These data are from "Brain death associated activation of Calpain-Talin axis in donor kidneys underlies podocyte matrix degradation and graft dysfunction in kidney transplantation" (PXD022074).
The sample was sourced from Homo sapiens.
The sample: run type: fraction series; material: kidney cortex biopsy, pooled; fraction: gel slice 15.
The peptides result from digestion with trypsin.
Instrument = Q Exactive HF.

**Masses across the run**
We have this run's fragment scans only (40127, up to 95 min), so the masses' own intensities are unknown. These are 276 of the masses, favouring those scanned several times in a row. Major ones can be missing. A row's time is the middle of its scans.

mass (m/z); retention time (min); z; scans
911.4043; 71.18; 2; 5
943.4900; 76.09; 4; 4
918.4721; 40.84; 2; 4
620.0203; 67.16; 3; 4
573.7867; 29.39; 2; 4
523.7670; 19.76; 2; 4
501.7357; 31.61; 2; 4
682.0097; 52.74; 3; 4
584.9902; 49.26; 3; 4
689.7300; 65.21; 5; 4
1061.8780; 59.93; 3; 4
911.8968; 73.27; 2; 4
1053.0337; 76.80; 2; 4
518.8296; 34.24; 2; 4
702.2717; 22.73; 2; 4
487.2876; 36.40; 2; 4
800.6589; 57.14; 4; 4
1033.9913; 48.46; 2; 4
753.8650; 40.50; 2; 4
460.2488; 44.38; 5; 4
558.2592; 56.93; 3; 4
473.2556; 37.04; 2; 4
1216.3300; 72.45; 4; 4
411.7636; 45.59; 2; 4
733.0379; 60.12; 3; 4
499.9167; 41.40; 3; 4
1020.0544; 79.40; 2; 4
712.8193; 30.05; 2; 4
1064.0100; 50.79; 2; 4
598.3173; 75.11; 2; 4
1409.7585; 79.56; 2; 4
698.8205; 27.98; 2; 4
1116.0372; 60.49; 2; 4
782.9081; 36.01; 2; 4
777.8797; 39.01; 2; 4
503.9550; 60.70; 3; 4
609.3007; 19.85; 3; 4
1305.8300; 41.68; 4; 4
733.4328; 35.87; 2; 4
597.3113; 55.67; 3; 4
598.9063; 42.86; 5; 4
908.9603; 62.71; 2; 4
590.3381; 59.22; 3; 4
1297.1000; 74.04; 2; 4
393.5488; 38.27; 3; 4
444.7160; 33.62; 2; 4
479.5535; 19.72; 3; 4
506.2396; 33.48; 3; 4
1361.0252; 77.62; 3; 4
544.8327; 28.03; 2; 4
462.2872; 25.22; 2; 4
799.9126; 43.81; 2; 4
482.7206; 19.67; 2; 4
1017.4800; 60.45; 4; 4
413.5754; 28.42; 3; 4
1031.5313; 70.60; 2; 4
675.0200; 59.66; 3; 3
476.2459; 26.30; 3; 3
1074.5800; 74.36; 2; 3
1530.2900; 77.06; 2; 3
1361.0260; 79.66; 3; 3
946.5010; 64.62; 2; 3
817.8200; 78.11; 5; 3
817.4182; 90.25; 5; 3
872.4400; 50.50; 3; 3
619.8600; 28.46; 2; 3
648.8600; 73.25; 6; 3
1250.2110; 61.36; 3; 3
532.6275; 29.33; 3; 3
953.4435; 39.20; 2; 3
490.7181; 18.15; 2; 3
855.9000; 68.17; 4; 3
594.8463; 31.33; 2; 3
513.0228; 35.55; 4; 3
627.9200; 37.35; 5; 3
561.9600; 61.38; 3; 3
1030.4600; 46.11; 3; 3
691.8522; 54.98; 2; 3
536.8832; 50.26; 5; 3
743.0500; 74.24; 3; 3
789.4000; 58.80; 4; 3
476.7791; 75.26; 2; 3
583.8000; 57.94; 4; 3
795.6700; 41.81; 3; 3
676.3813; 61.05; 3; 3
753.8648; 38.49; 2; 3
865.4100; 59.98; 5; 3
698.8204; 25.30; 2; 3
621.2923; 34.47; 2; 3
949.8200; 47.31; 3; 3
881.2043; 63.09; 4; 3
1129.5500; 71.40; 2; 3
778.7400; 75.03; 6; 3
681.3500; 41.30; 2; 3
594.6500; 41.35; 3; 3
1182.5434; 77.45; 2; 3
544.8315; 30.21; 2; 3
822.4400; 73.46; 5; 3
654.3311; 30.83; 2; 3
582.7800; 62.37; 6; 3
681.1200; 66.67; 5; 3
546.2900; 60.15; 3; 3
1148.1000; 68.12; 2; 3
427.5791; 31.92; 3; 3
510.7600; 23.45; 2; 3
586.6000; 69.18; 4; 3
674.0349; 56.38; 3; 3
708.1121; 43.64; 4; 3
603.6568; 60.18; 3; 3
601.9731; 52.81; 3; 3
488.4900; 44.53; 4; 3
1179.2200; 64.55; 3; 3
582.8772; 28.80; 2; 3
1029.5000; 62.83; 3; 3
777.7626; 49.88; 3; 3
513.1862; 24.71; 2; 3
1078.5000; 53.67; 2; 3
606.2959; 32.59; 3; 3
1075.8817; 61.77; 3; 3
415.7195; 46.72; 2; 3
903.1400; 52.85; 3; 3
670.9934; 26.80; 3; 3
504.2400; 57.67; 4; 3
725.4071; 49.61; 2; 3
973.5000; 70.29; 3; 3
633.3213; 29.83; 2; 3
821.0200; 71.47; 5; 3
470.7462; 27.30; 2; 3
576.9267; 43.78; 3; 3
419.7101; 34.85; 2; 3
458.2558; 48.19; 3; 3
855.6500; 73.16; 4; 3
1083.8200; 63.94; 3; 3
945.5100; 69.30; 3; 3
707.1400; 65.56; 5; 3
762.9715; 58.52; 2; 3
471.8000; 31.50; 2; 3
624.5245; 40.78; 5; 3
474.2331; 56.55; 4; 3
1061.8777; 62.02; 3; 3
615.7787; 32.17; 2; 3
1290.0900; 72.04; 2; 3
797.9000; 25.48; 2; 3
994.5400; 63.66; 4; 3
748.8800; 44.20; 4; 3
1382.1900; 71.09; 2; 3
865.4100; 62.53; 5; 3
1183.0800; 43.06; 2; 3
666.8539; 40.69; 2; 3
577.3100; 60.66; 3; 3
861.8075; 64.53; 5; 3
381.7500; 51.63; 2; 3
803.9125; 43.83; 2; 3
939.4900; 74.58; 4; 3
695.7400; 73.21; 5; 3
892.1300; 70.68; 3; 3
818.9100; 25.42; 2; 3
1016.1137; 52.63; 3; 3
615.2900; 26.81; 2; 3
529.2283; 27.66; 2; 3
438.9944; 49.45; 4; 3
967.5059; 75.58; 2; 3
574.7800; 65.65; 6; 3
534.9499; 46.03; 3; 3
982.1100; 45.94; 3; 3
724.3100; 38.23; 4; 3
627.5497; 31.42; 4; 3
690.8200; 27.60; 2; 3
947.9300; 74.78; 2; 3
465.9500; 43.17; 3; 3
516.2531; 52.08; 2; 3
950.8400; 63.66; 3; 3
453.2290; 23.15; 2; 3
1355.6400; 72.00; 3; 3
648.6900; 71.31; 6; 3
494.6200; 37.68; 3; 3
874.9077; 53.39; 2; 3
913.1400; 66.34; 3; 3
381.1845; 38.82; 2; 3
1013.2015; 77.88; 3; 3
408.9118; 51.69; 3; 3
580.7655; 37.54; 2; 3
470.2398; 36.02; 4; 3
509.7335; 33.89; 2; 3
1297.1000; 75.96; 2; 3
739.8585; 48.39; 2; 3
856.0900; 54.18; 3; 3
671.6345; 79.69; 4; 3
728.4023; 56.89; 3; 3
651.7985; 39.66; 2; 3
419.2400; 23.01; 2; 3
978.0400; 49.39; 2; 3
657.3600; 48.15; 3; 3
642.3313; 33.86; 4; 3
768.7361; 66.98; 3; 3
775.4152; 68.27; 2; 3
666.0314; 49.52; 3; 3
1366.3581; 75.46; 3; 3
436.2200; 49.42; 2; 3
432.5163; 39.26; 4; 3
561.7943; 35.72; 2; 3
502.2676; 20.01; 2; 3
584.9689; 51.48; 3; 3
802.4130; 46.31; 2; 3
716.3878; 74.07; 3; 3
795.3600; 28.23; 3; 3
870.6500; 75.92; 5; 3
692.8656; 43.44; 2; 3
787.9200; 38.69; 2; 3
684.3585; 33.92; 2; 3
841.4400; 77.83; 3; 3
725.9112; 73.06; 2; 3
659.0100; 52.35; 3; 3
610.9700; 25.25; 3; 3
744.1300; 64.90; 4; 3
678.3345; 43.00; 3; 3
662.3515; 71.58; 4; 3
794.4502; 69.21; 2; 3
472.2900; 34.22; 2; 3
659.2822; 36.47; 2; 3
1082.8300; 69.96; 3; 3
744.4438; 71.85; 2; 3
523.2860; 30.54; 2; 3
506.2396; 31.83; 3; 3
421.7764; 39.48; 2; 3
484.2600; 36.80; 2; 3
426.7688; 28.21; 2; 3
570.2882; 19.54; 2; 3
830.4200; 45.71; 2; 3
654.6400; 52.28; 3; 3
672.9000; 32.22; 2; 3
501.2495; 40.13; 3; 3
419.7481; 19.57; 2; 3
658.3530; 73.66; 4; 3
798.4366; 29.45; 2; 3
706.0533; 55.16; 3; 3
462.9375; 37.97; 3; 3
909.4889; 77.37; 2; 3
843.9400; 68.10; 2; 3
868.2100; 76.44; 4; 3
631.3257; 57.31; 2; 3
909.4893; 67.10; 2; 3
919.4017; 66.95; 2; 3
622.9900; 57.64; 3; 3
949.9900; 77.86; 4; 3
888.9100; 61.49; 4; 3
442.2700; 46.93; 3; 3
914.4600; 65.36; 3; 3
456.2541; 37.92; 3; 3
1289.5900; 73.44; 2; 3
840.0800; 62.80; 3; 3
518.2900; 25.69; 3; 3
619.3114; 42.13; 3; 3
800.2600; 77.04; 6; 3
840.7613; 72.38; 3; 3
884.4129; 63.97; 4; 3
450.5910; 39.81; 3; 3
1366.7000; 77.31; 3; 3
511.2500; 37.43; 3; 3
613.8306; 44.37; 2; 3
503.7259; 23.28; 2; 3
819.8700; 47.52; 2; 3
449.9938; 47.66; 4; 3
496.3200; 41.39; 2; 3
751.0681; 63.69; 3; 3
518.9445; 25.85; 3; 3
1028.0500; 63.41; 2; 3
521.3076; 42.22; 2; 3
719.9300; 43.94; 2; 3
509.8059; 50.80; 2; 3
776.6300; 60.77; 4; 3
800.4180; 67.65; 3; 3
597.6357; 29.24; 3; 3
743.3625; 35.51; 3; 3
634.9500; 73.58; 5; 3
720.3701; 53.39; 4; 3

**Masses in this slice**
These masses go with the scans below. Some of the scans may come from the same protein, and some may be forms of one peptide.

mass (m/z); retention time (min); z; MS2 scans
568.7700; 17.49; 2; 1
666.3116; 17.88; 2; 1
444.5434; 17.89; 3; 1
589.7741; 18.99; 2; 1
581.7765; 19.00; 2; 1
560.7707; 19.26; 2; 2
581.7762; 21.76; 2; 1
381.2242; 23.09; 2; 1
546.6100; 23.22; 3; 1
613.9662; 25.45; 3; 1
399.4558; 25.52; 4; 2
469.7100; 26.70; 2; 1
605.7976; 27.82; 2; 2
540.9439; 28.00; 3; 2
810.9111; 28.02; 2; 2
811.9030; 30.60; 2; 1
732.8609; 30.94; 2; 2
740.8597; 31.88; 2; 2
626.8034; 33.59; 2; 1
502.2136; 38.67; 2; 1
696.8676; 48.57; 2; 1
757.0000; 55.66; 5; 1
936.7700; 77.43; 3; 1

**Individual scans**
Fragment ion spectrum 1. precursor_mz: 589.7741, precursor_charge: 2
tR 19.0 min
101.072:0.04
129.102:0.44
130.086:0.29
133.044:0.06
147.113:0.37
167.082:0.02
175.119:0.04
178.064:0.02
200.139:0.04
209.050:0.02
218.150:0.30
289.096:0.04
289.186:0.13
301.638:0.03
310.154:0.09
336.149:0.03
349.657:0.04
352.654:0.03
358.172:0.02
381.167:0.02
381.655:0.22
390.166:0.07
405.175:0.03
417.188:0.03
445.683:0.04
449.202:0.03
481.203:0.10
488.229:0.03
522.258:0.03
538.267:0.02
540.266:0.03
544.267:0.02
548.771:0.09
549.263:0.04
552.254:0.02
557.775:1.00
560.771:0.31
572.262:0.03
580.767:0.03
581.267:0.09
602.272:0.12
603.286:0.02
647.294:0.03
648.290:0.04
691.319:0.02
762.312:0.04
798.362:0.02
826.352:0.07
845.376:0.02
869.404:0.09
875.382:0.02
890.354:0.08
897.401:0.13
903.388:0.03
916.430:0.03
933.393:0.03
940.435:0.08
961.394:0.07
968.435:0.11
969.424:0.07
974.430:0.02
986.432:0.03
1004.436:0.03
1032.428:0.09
Possible sequences:
  (ac)-RAM(ox)ANC(cam)QAAK (0.75)
Protein: Fructose-bisphosphate aldolase B (ALDOB, P05062), if the peptide is right
Peak labels: 147.113 y1; 218.150 y2; 289.186 y3; 691.319 y6; 417.188 b3; 488.229 b4; 602.272 b5; 301.638 b5++; 762.312 b6; 381.655 b6++; 890.354 b7; 445.683 b7++; 961.394 b8; 481.203 b8++; 1032.428 b9; 129.102 y1-H2O; 130.086 y1-NH3; 200.139 y2-H2O; 916.430 y9-CH4SO; 897.401 b8-CH4SO; 968.435 b9-CH4SO; 1004.436 a9; 557.775 prec-CH4SO++; 580.767 prec-H2O++; 581.267 prec-NH3++; 101.072 immonium Q; 133.044 immonium C(cam)

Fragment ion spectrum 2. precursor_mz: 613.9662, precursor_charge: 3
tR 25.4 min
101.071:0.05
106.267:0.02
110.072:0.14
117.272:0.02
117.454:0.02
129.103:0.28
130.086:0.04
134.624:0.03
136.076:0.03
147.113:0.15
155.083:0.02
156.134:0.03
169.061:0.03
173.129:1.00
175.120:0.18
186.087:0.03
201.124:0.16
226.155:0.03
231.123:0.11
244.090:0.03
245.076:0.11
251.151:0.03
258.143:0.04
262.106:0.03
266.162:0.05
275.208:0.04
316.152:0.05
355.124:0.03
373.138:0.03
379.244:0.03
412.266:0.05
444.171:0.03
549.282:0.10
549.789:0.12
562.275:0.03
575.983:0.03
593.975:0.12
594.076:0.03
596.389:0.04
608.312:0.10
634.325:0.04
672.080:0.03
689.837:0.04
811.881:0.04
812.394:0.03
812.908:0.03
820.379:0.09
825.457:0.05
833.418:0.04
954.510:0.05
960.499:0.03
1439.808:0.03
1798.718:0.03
Possible sequences:
  SLDEQANQENDALHKK (0.99)
Protein: GTP-binding protein 10 (GTPBP10, A4D1E9)
Peak labels: 147.113 y1; 275.208 y2; 412.266 y3; 596.389 y5; 825.457 y7; 954.510 y8; 634.325 y11++; 820.379 y14++; 201.124 b2; 316.152 b3; 129.103 y1-H2O; 130.086 y1-NH3; 689.837 y12-NH3++; 811.881 y14-NH3++; 173.129 a2; 186.087 int(AN); 245.076 int(DE); 251.151 int(LH); 266.162 int(HK); 355.124 int(DEQ-H2O); 373.138 int(DEQ); 379.244 int(LHK); 444.171 int(DEQA); 101.071 immonium Q; 110.072 immonium H

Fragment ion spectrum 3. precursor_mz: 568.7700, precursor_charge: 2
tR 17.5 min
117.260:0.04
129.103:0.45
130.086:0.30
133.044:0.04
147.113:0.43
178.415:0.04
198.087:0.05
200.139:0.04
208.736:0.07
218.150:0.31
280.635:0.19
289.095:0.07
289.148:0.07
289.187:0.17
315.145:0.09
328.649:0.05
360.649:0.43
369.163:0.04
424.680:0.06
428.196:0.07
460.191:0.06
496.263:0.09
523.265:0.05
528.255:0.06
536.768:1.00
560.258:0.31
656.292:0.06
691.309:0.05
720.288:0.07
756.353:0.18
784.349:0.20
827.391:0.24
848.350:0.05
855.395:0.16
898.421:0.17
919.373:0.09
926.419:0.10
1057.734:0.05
Possible sequences:
  RAM(ox)ANC(cam)QAAK (0.99)
Protein: Fructose-bisphosphate aldolase B (ALDOB, P05062)
Peak labels: 147.113 y1; 218.150 y2; 289.187 y3; 691.309 y6; 560.258 b5; 280.635 b5++; 720.288 b6; 360.649 b6++; 848.350 b7; 424.680 b7++; 919.373 b8; 460.191 b8++; 129.103 y1-H2O; 130.086 y1-NH3; 200.139 y2-H2O; 496.263 b5-CH4SO; 656.292 b6-CH4SO; 784.349 b7-CH4SO; 926.419 b9-CH4SO; 536.768 prec-CH4SO++; 289.095 int(C(cam)Q); 133.044 immonium C(cam)

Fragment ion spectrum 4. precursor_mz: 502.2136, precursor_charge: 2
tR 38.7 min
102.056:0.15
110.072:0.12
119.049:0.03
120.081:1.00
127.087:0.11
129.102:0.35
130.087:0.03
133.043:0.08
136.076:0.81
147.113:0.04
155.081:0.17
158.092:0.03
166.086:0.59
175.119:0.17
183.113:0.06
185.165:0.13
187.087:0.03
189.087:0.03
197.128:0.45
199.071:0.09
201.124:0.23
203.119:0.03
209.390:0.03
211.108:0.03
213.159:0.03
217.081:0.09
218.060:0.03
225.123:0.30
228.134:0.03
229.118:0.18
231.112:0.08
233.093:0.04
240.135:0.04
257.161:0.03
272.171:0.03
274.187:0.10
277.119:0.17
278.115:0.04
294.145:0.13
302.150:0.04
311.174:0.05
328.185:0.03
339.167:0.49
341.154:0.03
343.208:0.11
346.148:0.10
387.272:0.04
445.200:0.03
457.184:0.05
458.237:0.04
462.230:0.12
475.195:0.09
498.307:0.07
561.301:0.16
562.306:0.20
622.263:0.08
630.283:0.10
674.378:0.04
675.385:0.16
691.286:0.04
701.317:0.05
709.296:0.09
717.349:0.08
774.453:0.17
Possible sequences:
  C(cam)GKEFSEF (0.99)
Protein: cAMP-dependent protein kinase catalytic subunit alpha (PRKACA, P17612)
Peak labels: 166.086 y1; 218.060 b2; 475.195 b4; 622.263 b5; 709.296 b6; 277.119 y2-H2O; 457.184 b4-H2O; 691.286 b6-H2O; 133.043 a1; 462.230 int(GKEF); 102.056 immonium E; 120.081 immonium F

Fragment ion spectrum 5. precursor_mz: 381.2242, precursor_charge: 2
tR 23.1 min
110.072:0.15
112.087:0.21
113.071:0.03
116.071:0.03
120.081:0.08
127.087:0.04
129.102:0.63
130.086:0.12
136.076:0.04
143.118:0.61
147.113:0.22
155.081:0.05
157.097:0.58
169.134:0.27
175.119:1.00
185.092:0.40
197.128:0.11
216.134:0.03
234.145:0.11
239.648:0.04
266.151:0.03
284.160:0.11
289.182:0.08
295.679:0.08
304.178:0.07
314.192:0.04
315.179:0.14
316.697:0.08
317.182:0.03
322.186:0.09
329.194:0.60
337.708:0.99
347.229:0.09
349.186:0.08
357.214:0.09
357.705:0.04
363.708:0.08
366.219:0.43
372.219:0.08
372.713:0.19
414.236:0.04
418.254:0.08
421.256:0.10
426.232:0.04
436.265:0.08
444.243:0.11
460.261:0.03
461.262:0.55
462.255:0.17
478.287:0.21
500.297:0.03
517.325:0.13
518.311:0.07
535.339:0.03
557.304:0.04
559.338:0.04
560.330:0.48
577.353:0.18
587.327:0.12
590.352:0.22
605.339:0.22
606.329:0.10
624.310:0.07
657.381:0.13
Possible sequences:
  KSAGRSR (0.85)
Protein: Melanoma-associated antigen B3 (MAGEB3, O15480)
Peak labels: 175.119 y1; 418.254 y3; 216.134 b2; 500.297 b5; 587.327 b6; 372.219 prec-H2O++; 372.713 prec-NH3++; 112.087 immonium R-NH3

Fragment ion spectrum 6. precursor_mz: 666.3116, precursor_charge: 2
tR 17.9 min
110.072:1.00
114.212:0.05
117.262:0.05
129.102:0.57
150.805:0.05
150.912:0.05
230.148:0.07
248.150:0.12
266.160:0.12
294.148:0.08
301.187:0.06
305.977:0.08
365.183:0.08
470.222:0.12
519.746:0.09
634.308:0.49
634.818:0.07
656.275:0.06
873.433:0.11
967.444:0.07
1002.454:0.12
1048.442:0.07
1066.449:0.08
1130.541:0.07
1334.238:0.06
Possible sequences:
  HKETGNHYAM(ox)K (0.90)
Protein: cAMP-dependent protein kinase catalytic subunit alpha (PRKACA, P17612)
Peak labels: 294.148 y2; 365.183 y3; 1066.449 y9; 266.160 b2; 967.444 b8; 519.746 b9++; 129.102 y1-H2O; 230.148 y2-CH4SO; 301.187 y3-CH4SO; 1002.454 y9-CH4SO; 1048.442 y9-H2O; 248.150 b2-H2O; 634.308 prec-CH4SO++; 110.072 immonium H

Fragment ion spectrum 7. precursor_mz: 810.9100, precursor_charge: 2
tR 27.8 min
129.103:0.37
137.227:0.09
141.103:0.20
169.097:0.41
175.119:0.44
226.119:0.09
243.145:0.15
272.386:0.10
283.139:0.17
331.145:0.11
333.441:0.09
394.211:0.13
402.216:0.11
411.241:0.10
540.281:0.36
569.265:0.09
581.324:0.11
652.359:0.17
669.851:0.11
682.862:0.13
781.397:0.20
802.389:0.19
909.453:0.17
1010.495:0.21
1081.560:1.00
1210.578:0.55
Possible sequences:
  (+26)-AANKEATQEAFMKR (0.90)
Protein: Fructose-bisphosphate aldolase B (ALDOB, P05062)
Peak labels: 175.119 y1; 581.324 y4; 652.359 y5; 781.397 y6; 909.453 y7; 1010.495 y8; 1081.560 y9; 1210.578 y10; 669.851 y11++; 169.097 b2; 283.139 b3; 411.241 b4; 540.281 b5; 394.211 b4-NH3; 141.103 a2; 802.389 prec-NH3++; 243.145 int(NK)

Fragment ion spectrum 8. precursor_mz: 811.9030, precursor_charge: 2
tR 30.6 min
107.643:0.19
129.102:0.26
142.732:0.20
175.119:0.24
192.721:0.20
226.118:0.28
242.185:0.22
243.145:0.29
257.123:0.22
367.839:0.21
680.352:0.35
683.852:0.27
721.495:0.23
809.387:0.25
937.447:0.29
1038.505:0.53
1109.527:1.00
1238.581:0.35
Possible sequences:
  AANKEATQEAFMK(fo)R (0.85)
Protein: Fructose-bisphosphate aldolase B (ALDOB, P05062)
Peak labels: 175.119 y1; 680.352 y5; 809.387 y6; 937.447 y7; 1038.505 y8; 1109.527 y9; 1238.581 y10; 683.852 y11++; 257.123 b3; 243.145 int(NK)

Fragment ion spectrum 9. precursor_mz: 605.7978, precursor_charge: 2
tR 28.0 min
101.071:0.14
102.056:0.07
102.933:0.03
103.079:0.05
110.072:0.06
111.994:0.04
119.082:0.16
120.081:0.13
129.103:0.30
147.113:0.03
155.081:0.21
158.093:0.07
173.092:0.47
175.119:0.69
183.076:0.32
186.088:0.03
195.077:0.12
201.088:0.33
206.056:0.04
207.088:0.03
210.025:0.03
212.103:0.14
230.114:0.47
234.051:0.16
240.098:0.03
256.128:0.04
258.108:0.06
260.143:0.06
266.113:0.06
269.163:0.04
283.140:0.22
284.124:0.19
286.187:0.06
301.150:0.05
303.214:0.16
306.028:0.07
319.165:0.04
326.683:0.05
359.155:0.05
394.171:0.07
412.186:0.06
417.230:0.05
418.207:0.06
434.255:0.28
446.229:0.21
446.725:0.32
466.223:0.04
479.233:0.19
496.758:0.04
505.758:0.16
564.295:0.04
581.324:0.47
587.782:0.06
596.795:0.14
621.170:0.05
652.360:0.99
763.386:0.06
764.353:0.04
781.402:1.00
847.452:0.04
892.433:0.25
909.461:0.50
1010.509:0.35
Compared with scan 7, this peptide measures about 410.22 Da lighter. Recurring here: scan 7's y1, y4, y5, y6, y7 and y8.
Possible sequences:
  EATQEAFMKR (0.99)
Protein: Fructose-bisphosphate aldolase B (ALDOB, P05062)
Peak labels: 175.119 y1; 303.214 y2; 434.255 y3; 581.324 y4; 652.360 y5; 326.683 y5++; 781.402 y6; 909.461 y7; 1010.509 y8; 505.758 y8++; 201.088 b2; 158.093 y1-NH3; 286.187 y2-NH3; 417.230 y3-NH3; 564.295 y4-NH3; 763.386 y6-H2O; 892.433 y7-NH3; 446.229 y7-H2O++; 446.725 y7-NH3++; 496.758 y8-H2O++; 183.076 b2-H2O; 284.124 b3-H2O; 412.186 b4-H2O; 102.056 a1; 173.092 a2; 596.795 prec-H2O++; 212.103 int(TQ-H2O); 230.114 int(TQ); 240.098 int(QE-H2O); 258.108 int(QE); 260.143 int(MK); 283.140 int(ATQ-H2O); 301.150 int(ATQ); 359.155 int(TQE); 101.071 immonium Q; 120.081 immonium F

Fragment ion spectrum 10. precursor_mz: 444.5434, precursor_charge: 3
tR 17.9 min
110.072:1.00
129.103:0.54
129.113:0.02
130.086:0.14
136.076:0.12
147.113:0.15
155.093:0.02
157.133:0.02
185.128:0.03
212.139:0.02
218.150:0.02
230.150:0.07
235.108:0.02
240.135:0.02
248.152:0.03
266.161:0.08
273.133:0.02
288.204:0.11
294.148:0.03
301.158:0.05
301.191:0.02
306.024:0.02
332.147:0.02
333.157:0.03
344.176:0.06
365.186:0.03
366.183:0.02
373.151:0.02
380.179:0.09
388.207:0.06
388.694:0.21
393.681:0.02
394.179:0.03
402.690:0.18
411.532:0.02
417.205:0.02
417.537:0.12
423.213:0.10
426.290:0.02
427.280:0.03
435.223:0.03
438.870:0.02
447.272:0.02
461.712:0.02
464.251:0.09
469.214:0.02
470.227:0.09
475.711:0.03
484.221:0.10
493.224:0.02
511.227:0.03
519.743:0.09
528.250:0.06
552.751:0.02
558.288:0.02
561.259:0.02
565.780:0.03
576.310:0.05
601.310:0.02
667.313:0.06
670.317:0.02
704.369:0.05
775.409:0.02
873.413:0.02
The same neutral mass as scan 6, in a different charge state and at about the same time. Shared peaks include scan 6's b2, b9++, y2 and y3.
Possible sequences:
  HKETGNHYAM(ox)K (0.99)
Protein: cAMP-dependent protein kinase catalytic subunit alpha (PRKACA, P17612)
Peak labels: 147.113 y1; 294.148 y2; 365.186 y3; 528.250 y4; 333.157 y5++; 469.214 y8++; 266.161 b2; 667.313 b6; 402.690 b7++; 484.221 b8++; 519.743 b9++; 129.103 y1-H2O; 130.086 y1-NH3; 230.150 y2-CH4SO; 464.251 y4-CH4SO; 511.227 y4-NH3; 601.310 y5-CH4SO; 301.158 y5-CH4SO++; 248.152 b2-H2O; 393.681 b7-H2O++; 394.179 b7-NH3++; 475.711 b8-NH3++; 423.213 prec-CH4SO+++; 438.870 prec-NH3+++; 235.108 int(YA); 110.072 immonium H; 136.076 immonium Y

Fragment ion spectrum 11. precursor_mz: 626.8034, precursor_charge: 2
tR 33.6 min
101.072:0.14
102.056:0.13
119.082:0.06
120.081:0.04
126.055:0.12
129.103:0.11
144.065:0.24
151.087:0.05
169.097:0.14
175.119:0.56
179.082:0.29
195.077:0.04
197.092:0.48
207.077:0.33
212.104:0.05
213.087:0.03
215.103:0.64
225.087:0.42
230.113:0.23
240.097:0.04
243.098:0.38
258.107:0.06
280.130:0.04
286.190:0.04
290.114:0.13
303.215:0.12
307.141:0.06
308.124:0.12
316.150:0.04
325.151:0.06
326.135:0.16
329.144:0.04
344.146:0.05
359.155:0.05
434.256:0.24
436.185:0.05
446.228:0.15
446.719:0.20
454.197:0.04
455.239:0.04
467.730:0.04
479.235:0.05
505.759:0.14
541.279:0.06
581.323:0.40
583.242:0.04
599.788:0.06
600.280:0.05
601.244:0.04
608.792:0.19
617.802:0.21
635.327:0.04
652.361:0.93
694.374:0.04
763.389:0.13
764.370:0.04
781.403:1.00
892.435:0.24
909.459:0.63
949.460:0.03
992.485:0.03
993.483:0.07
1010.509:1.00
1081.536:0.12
Against scan 9, this peptide measures about 42.01 Da heavier. The peaks in common include scan 9's y2, y3, y4, y5, y6, y7, y8 and y8++. Moved by the same mass: scan 9's b2 to 243.098.
Possible sequences:
  (ac)-EATQEAFMKR (0.90)
Protein: Fructose-bisphosphate aldolase B (ALDOB, P05062)
Peak labels: 175.119 y1; 303.215 y2; 434.256 y3; 581.323 y4; 652.361 y5; 781.403 y6; 909.459 y7; 455.239 y7++; 1010.509 y8; 505.759 y8++; 541.279 y9++; 243.098 b2; 344.146 b3; 601.244 b5; 286.190 y2-NH3; 635.327 y5-NH3; 763.389 y6-H2O; 764.370 y6-NH3; 892.435 y7-NH3; 446.228 y7-H2O++; 446.719 y7-NH3++; 993.483 y8-NH3; 225.087 b2-H2O; 326.135 b3-H2O; 454.197 b4-H2O; 583.242 b5-H2O; 144.065 a1; 215.103 a2; 316.150 a3; 617.802 prec-H2O++; 212.104 int(TQ-H2O); 230.113 int(TQ); 240.097 int(QE-H2O); 258.107 int(QE); 329.144 int(QEA); 359.155 int(TQE); 101.072 immonium Q; 102.056 immonium E; 120.081 immonium F

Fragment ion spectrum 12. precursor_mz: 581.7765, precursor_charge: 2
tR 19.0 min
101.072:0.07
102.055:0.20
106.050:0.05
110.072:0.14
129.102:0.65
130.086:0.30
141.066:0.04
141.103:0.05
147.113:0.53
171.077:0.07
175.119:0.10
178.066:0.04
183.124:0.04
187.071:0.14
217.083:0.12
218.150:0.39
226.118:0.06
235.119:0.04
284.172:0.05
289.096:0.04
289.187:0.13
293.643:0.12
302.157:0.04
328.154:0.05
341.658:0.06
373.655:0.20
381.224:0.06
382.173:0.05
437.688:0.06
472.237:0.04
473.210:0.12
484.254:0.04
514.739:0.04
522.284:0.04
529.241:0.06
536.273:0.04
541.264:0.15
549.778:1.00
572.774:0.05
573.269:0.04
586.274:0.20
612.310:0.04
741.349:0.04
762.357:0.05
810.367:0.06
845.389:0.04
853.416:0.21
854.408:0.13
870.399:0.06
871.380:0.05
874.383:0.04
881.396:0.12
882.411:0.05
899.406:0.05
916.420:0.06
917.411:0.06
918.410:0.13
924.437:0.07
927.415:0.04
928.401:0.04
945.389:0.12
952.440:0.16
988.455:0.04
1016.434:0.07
Compared with scan 3, the neutral mass is about 26.01 Da heavier. Shared peaks include that scan's y1, y2 and y3. Shifted by that mass, divided by the ion's charge: scan 3's b5 to 586.274, b5++ to 293.643, b6++ to 373.655, b7 to 874.383, b7++ to 437.688.
Possible sequences:
  (+26)-RAM(ox)ANC(cam)QAAK (0.85)
Protein: Fructose-bisphosphate aldolase B (ALDOB, P05062)
Peak labels: 147.113 y1; 218.150 y2; 289.187 y3; 762.357 y7; 183.124 b1; 472.237 b4; 586.274 b5; 293.643 b5++; 373.655 b6++; 874.383 b7; 437.688 b7++; 945.389 b8; 473.210 b8++; 1016.434 b9; 129.102 y1-H2O; 130.086 y1-NH3; 845.389 y8-CH4SO; 810.367 b7-CH4SO; 952.440 b9-CH4SO; 917.411 a8; 549.778 prec-CH4SO++; 572.774 prec-H2O++; 573.269 prec-NH3++; 101.072 immonium Q

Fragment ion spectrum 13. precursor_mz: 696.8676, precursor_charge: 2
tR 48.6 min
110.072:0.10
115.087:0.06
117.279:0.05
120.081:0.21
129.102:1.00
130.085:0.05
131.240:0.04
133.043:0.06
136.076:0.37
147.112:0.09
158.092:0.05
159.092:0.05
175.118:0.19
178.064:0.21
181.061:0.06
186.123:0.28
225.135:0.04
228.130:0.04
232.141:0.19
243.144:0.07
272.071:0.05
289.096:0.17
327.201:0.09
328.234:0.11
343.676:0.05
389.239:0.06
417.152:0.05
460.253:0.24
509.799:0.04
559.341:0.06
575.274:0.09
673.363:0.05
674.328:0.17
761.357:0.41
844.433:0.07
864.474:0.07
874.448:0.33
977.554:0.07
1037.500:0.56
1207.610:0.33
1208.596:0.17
Possible sequences:
  GKGIYLWDVEGR (0.99)
Protein: Ornithine aminotransferase, mitochondrial (OAT, P04181)
Peak labels: 175.118 y1; 232.141 y2; 460.253 y4; 575.274 y5; 761.357 y6; 874.448 y7; 1037.500 y8; 1207.610 y10; 186.123 b2; 243.144 b3; 158.092 y1-NH3; 225.135 b3-H2O; 136.076 immonium Y; 159.092 immonium W

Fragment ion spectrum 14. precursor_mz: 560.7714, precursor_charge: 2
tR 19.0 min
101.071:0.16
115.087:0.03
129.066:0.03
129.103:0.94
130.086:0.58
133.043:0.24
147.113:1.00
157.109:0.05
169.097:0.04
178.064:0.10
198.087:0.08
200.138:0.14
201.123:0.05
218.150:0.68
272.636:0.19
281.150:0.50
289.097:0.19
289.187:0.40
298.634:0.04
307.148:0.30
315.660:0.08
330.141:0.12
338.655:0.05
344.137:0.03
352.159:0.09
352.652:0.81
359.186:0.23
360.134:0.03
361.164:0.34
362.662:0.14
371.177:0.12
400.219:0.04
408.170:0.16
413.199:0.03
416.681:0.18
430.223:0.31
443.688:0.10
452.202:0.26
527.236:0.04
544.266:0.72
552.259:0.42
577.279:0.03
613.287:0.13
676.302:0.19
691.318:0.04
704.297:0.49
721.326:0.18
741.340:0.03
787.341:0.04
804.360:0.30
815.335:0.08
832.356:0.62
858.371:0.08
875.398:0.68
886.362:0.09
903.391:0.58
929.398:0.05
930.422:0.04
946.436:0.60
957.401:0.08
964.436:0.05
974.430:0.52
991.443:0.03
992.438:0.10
Relative to scan 3, this peptide measures about 16.00 Da lighter. Shared peaks include that scan's y1, y2, y3 and y6. Moved by the same mass, divided by the ion's charge: that scan's b5 to 544.266, b5++ to 272.636, b6 to 704.297, b6++ to 352.652, b7 to 832.356.
Possible sequences:
  RAMANC(cam)QAAK (0.99)
Protein: Fructose-bisphosphate aldolase B (ALDOB, P05062)
Peak labels: 147.113 y1; 218.150 y2; 289.187 y3; 577.279 y5; 691.318 y6; 964.436 y9; 359.186 b3; 430.223 b4; 544.266 b5; 272.636 b5++; 704.297 b6; 352.652 b6++; 832.356 b7; 416.681 b7++; 903.391 b8; 452.202 b8++; 974.430 b9; 129.103 y1-H2O; 130.086 y1-NH3; 200.138 y2-H2O; 201.123 y2-NH3; 400.219 y4-NH3; 413.199 b4-NH3; 527.236 b5-NH3; 344.137 b6-NH3++; 815.335 b7-NH3; 408.170 b7-NH3++; 886.362 b8-NH3; 443.688 b8-NH3++; 957.401 b9-NH3; 676.302 a6; 804.360 a7; 875.398 a8; 946.436 a9; 552.259 prec-NH3++; 289.097 int(C(cam)Q); 360.134 int(C(cam)QA); 101.071 immonium Q; 133.043 immonium C(cam)

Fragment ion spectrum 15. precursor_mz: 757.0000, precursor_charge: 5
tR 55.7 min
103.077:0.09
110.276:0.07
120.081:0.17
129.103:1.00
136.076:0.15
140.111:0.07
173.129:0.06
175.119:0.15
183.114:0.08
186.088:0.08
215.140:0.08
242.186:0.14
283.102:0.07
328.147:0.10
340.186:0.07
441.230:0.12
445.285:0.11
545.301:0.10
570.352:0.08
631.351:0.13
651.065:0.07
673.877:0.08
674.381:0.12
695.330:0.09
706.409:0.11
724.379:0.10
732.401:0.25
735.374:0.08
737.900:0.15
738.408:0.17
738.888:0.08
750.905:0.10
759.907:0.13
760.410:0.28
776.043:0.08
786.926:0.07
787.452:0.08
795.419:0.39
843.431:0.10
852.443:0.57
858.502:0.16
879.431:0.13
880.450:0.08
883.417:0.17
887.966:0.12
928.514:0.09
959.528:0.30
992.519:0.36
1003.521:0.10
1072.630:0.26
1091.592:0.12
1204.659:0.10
Possible sequences: unknown

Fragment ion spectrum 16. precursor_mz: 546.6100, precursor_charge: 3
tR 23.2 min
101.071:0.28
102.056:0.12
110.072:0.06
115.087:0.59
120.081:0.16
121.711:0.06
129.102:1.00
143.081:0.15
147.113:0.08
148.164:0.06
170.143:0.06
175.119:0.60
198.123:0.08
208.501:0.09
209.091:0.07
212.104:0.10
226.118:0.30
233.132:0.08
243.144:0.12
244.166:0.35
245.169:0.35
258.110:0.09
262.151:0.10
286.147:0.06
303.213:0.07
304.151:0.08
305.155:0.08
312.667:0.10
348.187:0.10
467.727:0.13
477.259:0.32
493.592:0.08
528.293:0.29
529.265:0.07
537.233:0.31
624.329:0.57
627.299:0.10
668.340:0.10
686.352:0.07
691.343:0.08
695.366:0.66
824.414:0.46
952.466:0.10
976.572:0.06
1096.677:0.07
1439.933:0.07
Relative to scan 8, this peptide measures about 15.02 Da heavier. The peaks in common include that scan's y1. Moved by the same mass: that scan's y5 to 695.366, y6 to 824.414, y7 to 952.466.
Possible sequences:
  AANKEATQEAFMK(carb)R (0.60)
Protein: Fructose-bisphosphate aldolase B (ALDOB, P05062), if the peptide is right
Peak labels: 175.119 y1; 477.259 y3; 624.329 y4; 312.667 y4++; 695.366 y5; 348.187 y5++; 824.414 y6; 952.466 y7; 627.299 y10++; 691.343 y11++; 143.081 b2; 686.352 b7; 304.151 y4-NH3++; 467.727 y7-H2O++; 668.340 b7-H2O; 115.087 a2; 243.144 int(NK); 258.110 int(QE); 101.071 immonium Q; 102.056 immonium E; 120.081 immonium F

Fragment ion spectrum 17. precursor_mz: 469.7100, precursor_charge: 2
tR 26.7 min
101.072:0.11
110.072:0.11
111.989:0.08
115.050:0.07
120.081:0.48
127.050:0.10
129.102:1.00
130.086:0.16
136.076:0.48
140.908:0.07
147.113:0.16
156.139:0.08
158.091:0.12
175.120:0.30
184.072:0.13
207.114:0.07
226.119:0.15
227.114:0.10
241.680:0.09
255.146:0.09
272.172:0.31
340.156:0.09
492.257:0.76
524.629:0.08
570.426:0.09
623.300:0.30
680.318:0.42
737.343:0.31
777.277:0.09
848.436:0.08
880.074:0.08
Possible sequences:
  GGSGGMGYPR (0.99)
Protein: GTP-binding protein 10 (GTPBP10, A4D1E9)
Peak labels: 175.120 y1; 272.172 y2; 492.257 y4; 623.300 y5; 680.318 y6; 737.343 y7; 115.050 b2; 158.091 y1-NH3; 255.146 y2-NH3; 184.072 b3-H2O; 136.076 immonium Y

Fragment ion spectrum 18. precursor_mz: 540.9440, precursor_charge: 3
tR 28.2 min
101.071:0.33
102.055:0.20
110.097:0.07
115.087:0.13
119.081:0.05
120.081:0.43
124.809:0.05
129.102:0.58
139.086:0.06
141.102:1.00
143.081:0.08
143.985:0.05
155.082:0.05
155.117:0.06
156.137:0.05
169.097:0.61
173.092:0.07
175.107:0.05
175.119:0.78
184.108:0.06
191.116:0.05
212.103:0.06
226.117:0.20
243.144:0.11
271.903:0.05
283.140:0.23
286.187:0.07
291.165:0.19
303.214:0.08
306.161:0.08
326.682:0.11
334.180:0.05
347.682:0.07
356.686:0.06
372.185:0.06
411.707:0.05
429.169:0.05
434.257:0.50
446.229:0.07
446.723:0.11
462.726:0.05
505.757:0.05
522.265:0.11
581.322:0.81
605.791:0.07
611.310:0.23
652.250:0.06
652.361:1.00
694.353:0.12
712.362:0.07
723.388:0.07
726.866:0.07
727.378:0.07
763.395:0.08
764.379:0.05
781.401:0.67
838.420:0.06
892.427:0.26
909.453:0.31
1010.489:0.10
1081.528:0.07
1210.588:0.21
The same neutral mass as scan 7, in a different charge state and at about the same time. Recurring here: that scan's b2, b3, y1, y4, y5, y6, y7 and y10.
Possible sequences:
  (+26)-AANKEATQEAFMKR (0.90)
Protein: Fructose-bisphosphate aldolase B (ALDOB, P05062)
Peak labels: 175.119 y1; 303.214 y2; 434.257 y3; 581.322 y4; 291.165 y4++; 652.361 y5; 326.682 y5++; 781.401 y6; 909.453 y7; 505.757 y8++; 1210.588 y10; 605.791 y10++; 726.866 y12++; 169.097 b2; 283.140 b3; 611.310 b6; 306.161 b6++; 712.362 b7; 356.686 b7++; 286.187 y2-NH3; 763.395 y6-H2O; 764.379 y6-NH3; 892.427 y7-NH3; 446.229 y7-H2O++; 446.723 y7-NH3++; 522.265 b5-H2O; 694.353 b7-H2O; 347.682 b7-H2O++; 411.707 b8-H2O++; 141.102 a2; 155.082 int(AT-H2O); 173.092 int(AT); 243.144 int(NK); 372.185 int(NKE); 101.071 immonium Q; 102.055 immonium E; 120.081 immonium F

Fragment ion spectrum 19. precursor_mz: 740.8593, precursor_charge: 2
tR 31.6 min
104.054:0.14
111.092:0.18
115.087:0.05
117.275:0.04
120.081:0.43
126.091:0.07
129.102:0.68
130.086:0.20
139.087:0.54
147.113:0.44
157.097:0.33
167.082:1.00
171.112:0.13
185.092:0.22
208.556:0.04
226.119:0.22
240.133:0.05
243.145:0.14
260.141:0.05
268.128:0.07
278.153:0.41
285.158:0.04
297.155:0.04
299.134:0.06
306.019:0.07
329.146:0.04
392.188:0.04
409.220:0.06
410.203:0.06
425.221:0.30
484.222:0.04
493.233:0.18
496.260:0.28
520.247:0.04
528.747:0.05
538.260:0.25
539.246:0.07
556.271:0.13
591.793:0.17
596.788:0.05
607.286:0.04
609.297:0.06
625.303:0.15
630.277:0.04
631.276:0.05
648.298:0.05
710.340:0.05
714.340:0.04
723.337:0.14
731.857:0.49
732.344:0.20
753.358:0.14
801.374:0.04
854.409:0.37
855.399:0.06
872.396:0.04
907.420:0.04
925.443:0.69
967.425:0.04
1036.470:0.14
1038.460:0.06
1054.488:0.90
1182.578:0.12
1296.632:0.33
Possible sequences:
  (ac)-AANKEATQEAFMK (0.90)
Protein: Fructose-bisphosphate aldolase B (ALDOB, P05062)
Peak labels: 147.113 y1; 278.153 y2; 425.221 y3; 496.260 y4; 625.303 y5; 753.358 y6; 854.409 y7; 925.443 y8; 1054.488 y9; 1182.578 y10; 591.793 y10++; 1296.632 y11; 185.092 b2; 299.134 b3; 556.271 b5; 493.233 b9++; 528.747 b10++; 129.102 y1-H2O; 130.086 y1-NH3; 260.141 y2-H2O; 607.286 y5-H2O; 907.420 y8-H2O; 1036.470 y9-H2O; 167.082 b2-H2O; 409.220 b4-H2O; 410.203 b4-NH3; 538.260 b5-H2O; 539.246 b5-NH3; 609.297 b6-H2O; 710.340 b7-H2O; 484.222 b9-H2O++; 157.097 a2; 731.857 prec-H2O++; 732.344 prec-NH3++; 243.145 int(NK); 329.146 int(QEA); 104.054 immonium M; 120.081 immonium F

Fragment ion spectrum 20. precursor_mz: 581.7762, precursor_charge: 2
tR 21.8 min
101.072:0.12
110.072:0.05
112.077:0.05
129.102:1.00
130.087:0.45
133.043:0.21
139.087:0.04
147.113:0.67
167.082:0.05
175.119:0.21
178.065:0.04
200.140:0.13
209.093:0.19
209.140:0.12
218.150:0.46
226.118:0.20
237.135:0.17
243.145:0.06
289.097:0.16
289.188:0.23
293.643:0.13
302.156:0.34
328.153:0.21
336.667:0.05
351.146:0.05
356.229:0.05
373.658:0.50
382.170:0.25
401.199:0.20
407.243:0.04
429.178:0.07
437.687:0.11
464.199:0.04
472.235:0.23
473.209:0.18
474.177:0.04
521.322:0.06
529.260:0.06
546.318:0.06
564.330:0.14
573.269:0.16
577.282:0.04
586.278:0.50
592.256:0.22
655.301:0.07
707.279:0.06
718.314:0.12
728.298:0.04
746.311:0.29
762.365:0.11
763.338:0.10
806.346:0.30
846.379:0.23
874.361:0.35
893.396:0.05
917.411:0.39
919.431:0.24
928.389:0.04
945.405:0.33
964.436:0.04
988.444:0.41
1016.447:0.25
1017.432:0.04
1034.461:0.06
Against scan 14, the neutral mass is about 42.01 Da heavier. The peaks in common include scan 14's y1, y2, y3, y5 and y9. Shifted by that mass, divided by the ion's charge: that scan's b3 to 401.199, b4 to 472.235, b5 to 586.278, b5++ to 293.643, b6 to 746.311.
Possible sequences:
  (ac)-RAMANC(cam)QAAK (0.90)
Protein: Fructose-bisphosphate aldolase B (ALDOB, P05062)
Peak labels: 147.113 y1; 218.150 y2; 289.188 y3; 577.282 y5; 762.365 y7; 893.396 y8; 964.436 y9; 401.199 b3; 472.235 b4; 586.278 b5; 293.643 b5++; 746.311 b6; 373.658 b6++; 874.361 b7; 437.687 b7++; 945.405 b8; 473.209 b8++; 1016.447 b9; 129.102 y1-H2O; 130.087 y1-NH3; 200.140 y2-H2O; 728.298 b6-H2O; 429.178 b7-NH3++; 928.389 b8-NH3; 464.199 b8-H2O++; 718.314 a6; 846.379 a7; 917.411 a8; 988.444 a9; 573.269 prec-NH3++; 289.097 int(C(cam)Q); 474.177 int(ANC(cam)Q); 101.072 immonium Q; 133.043 immonium C(cam)

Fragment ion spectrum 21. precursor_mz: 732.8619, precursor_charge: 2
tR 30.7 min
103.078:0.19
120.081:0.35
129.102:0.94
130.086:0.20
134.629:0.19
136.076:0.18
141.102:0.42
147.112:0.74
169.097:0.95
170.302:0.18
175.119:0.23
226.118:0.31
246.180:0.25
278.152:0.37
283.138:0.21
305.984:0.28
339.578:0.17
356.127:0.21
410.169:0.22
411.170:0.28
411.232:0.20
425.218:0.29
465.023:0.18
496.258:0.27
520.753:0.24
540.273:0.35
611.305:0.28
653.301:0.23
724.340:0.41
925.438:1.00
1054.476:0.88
Compared with scan 7, the neutral mass is about 156.10 Da lighter. Recurring here: that scan's b2, b3, b4 and b5. Shifted by that mass: scan 7's y4 to 425.218 (y3 here), y5 to 496.258 (y4 here), y10 to 1054.476 (y9 here).
Possible sequences:
  (+26)-AANKEATQEAFMK (0.90)
Protein: Fructose-bisphosphate aldolase B (ALDOB, P05062)
Peak labels: 147.112 y1; 278.152 y2; 425.218 y3; 496.258 y4; 925.438 y8; 1054.476 y9; 169.097 b2; 283.138 b3; 411.232 b4; 540.273 b5; 611.305 b6; 520.753 b10++; 129.102 y1-H2O; 130.086 y1-NH3; 141.102 a2; 724.340 prec-NH3++; 120.081 immonium F

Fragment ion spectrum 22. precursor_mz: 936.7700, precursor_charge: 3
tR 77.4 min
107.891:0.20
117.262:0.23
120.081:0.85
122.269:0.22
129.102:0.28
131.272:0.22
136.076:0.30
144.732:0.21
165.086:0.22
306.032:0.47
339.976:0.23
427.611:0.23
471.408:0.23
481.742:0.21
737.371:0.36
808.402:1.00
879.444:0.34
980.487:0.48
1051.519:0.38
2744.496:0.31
Possible sequences: unassigned

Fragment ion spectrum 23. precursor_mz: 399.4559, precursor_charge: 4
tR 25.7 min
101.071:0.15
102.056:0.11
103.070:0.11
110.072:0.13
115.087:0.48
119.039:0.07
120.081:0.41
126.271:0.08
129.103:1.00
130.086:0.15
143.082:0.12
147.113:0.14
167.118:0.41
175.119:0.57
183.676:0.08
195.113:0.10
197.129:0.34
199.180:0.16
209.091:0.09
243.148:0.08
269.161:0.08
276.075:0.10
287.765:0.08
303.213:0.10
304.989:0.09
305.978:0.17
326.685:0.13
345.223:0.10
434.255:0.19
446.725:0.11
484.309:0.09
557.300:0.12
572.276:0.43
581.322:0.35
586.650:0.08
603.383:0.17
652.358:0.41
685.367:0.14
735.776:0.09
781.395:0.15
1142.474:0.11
Against scan 7, this peptide measures about 26.01 Da lighter. The peaks in common include that scan's y1, y4, y5 and y6. Moved by the same mass: scan 7's b2 to 143.082.
Possible sequences:
  AANKEATQEAFMKR (0.99)
Protein: Fructose-bisphosphate aldolase B (ALDOB, P05062)
Peak labels: 175.119 y1; 303.213 y2; 434.255 y3; 581.322 y4; 652.358 y5; 326.685 y5++; 781.395 y6; 143.082 b2; 446.725 y7-NH3++; 572.276 b11-H2O++; 115.087 a2; 101.071 immonium Q; 102.056 immonium E; 120.081 immonium F

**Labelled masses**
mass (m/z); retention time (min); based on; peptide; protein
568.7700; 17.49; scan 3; RAM(ox)ANC(cam)QAAK; ALDOB
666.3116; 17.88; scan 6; HKETGNHYAM(ox)K; PRKACA
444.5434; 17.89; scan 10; HKETGNHYAM(ox)K; PRKACA
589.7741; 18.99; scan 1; (ac)-RAM(ox)ANC(cam)QAAK (uncertain); ALDOB, if the peptide is right
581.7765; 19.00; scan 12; (+26)-RAM(ox)ANC(cam)QAAK; ALDOB
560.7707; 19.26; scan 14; RAMANC(cam)QAAK; ALDOB
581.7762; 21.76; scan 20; (ac)-RAMANC(cam)QAAK; ALDOB
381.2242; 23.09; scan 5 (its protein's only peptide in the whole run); KSAGRSR; MAGEB3 (rests on one peptide)
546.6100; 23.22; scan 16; AANKEATQEAFMK(carb)R (uncertain); ALDOB, if the peptide is right
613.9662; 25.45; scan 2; SLDEQANQENDALHKK; GTPBP10
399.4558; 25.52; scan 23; AANKEATQEAFMKR; ALDOB
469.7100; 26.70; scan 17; GGSGGMGYPR; GTPBP10
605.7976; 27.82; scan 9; EATQEAFMKR; ALDOB
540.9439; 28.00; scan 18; (+26)-AANKEATQEAFMKR; ALDOB
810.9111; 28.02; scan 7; (+26)-AANKEATQEAFMKR; ALDOB
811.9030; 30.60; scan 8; AANKEATQEAFMK(fo)R; ALDOB
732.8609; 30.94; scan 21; (+26)-AANKEATQEAFMK; ALDOB
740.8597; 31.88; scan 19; (ac)-AANKEATQEAFMK; ALDOB
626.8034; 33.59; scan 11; (ac)-EATQEAFMKR; ALDOB
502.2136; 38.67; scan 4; C(cam)GKEFSEF; PRKACA
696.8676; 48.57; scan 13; GKGIYLWDVEGR; OAT
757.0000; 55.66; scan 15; unknown; -
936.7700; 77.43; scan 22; unknown; -

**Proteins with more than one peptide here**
- Scans 2 and 17: 2 peptides of GTP-binding protein 10 (GTPBP10, A4D1E9). These scans cover residues 25-34 and 342-357 of its 387 residues.
- Scans 3, 7, 8, 9, 11, 12, 14, 18, 19, 20, 21 and 23: 4 peptides of Fructose-bisphosphate aldolase B (ALDOB, P05062). These scans cover residues 318-340 of its 364 residues. Scans 1 and 16 may belong here too.
- Scans 4, 6 and 10: 2 peptides of cAMP-dependent protein kinase catalytic subunit alpha (PRKACA, P17612). These scans cover residues 63-73 and 344-351 of its 351 residues.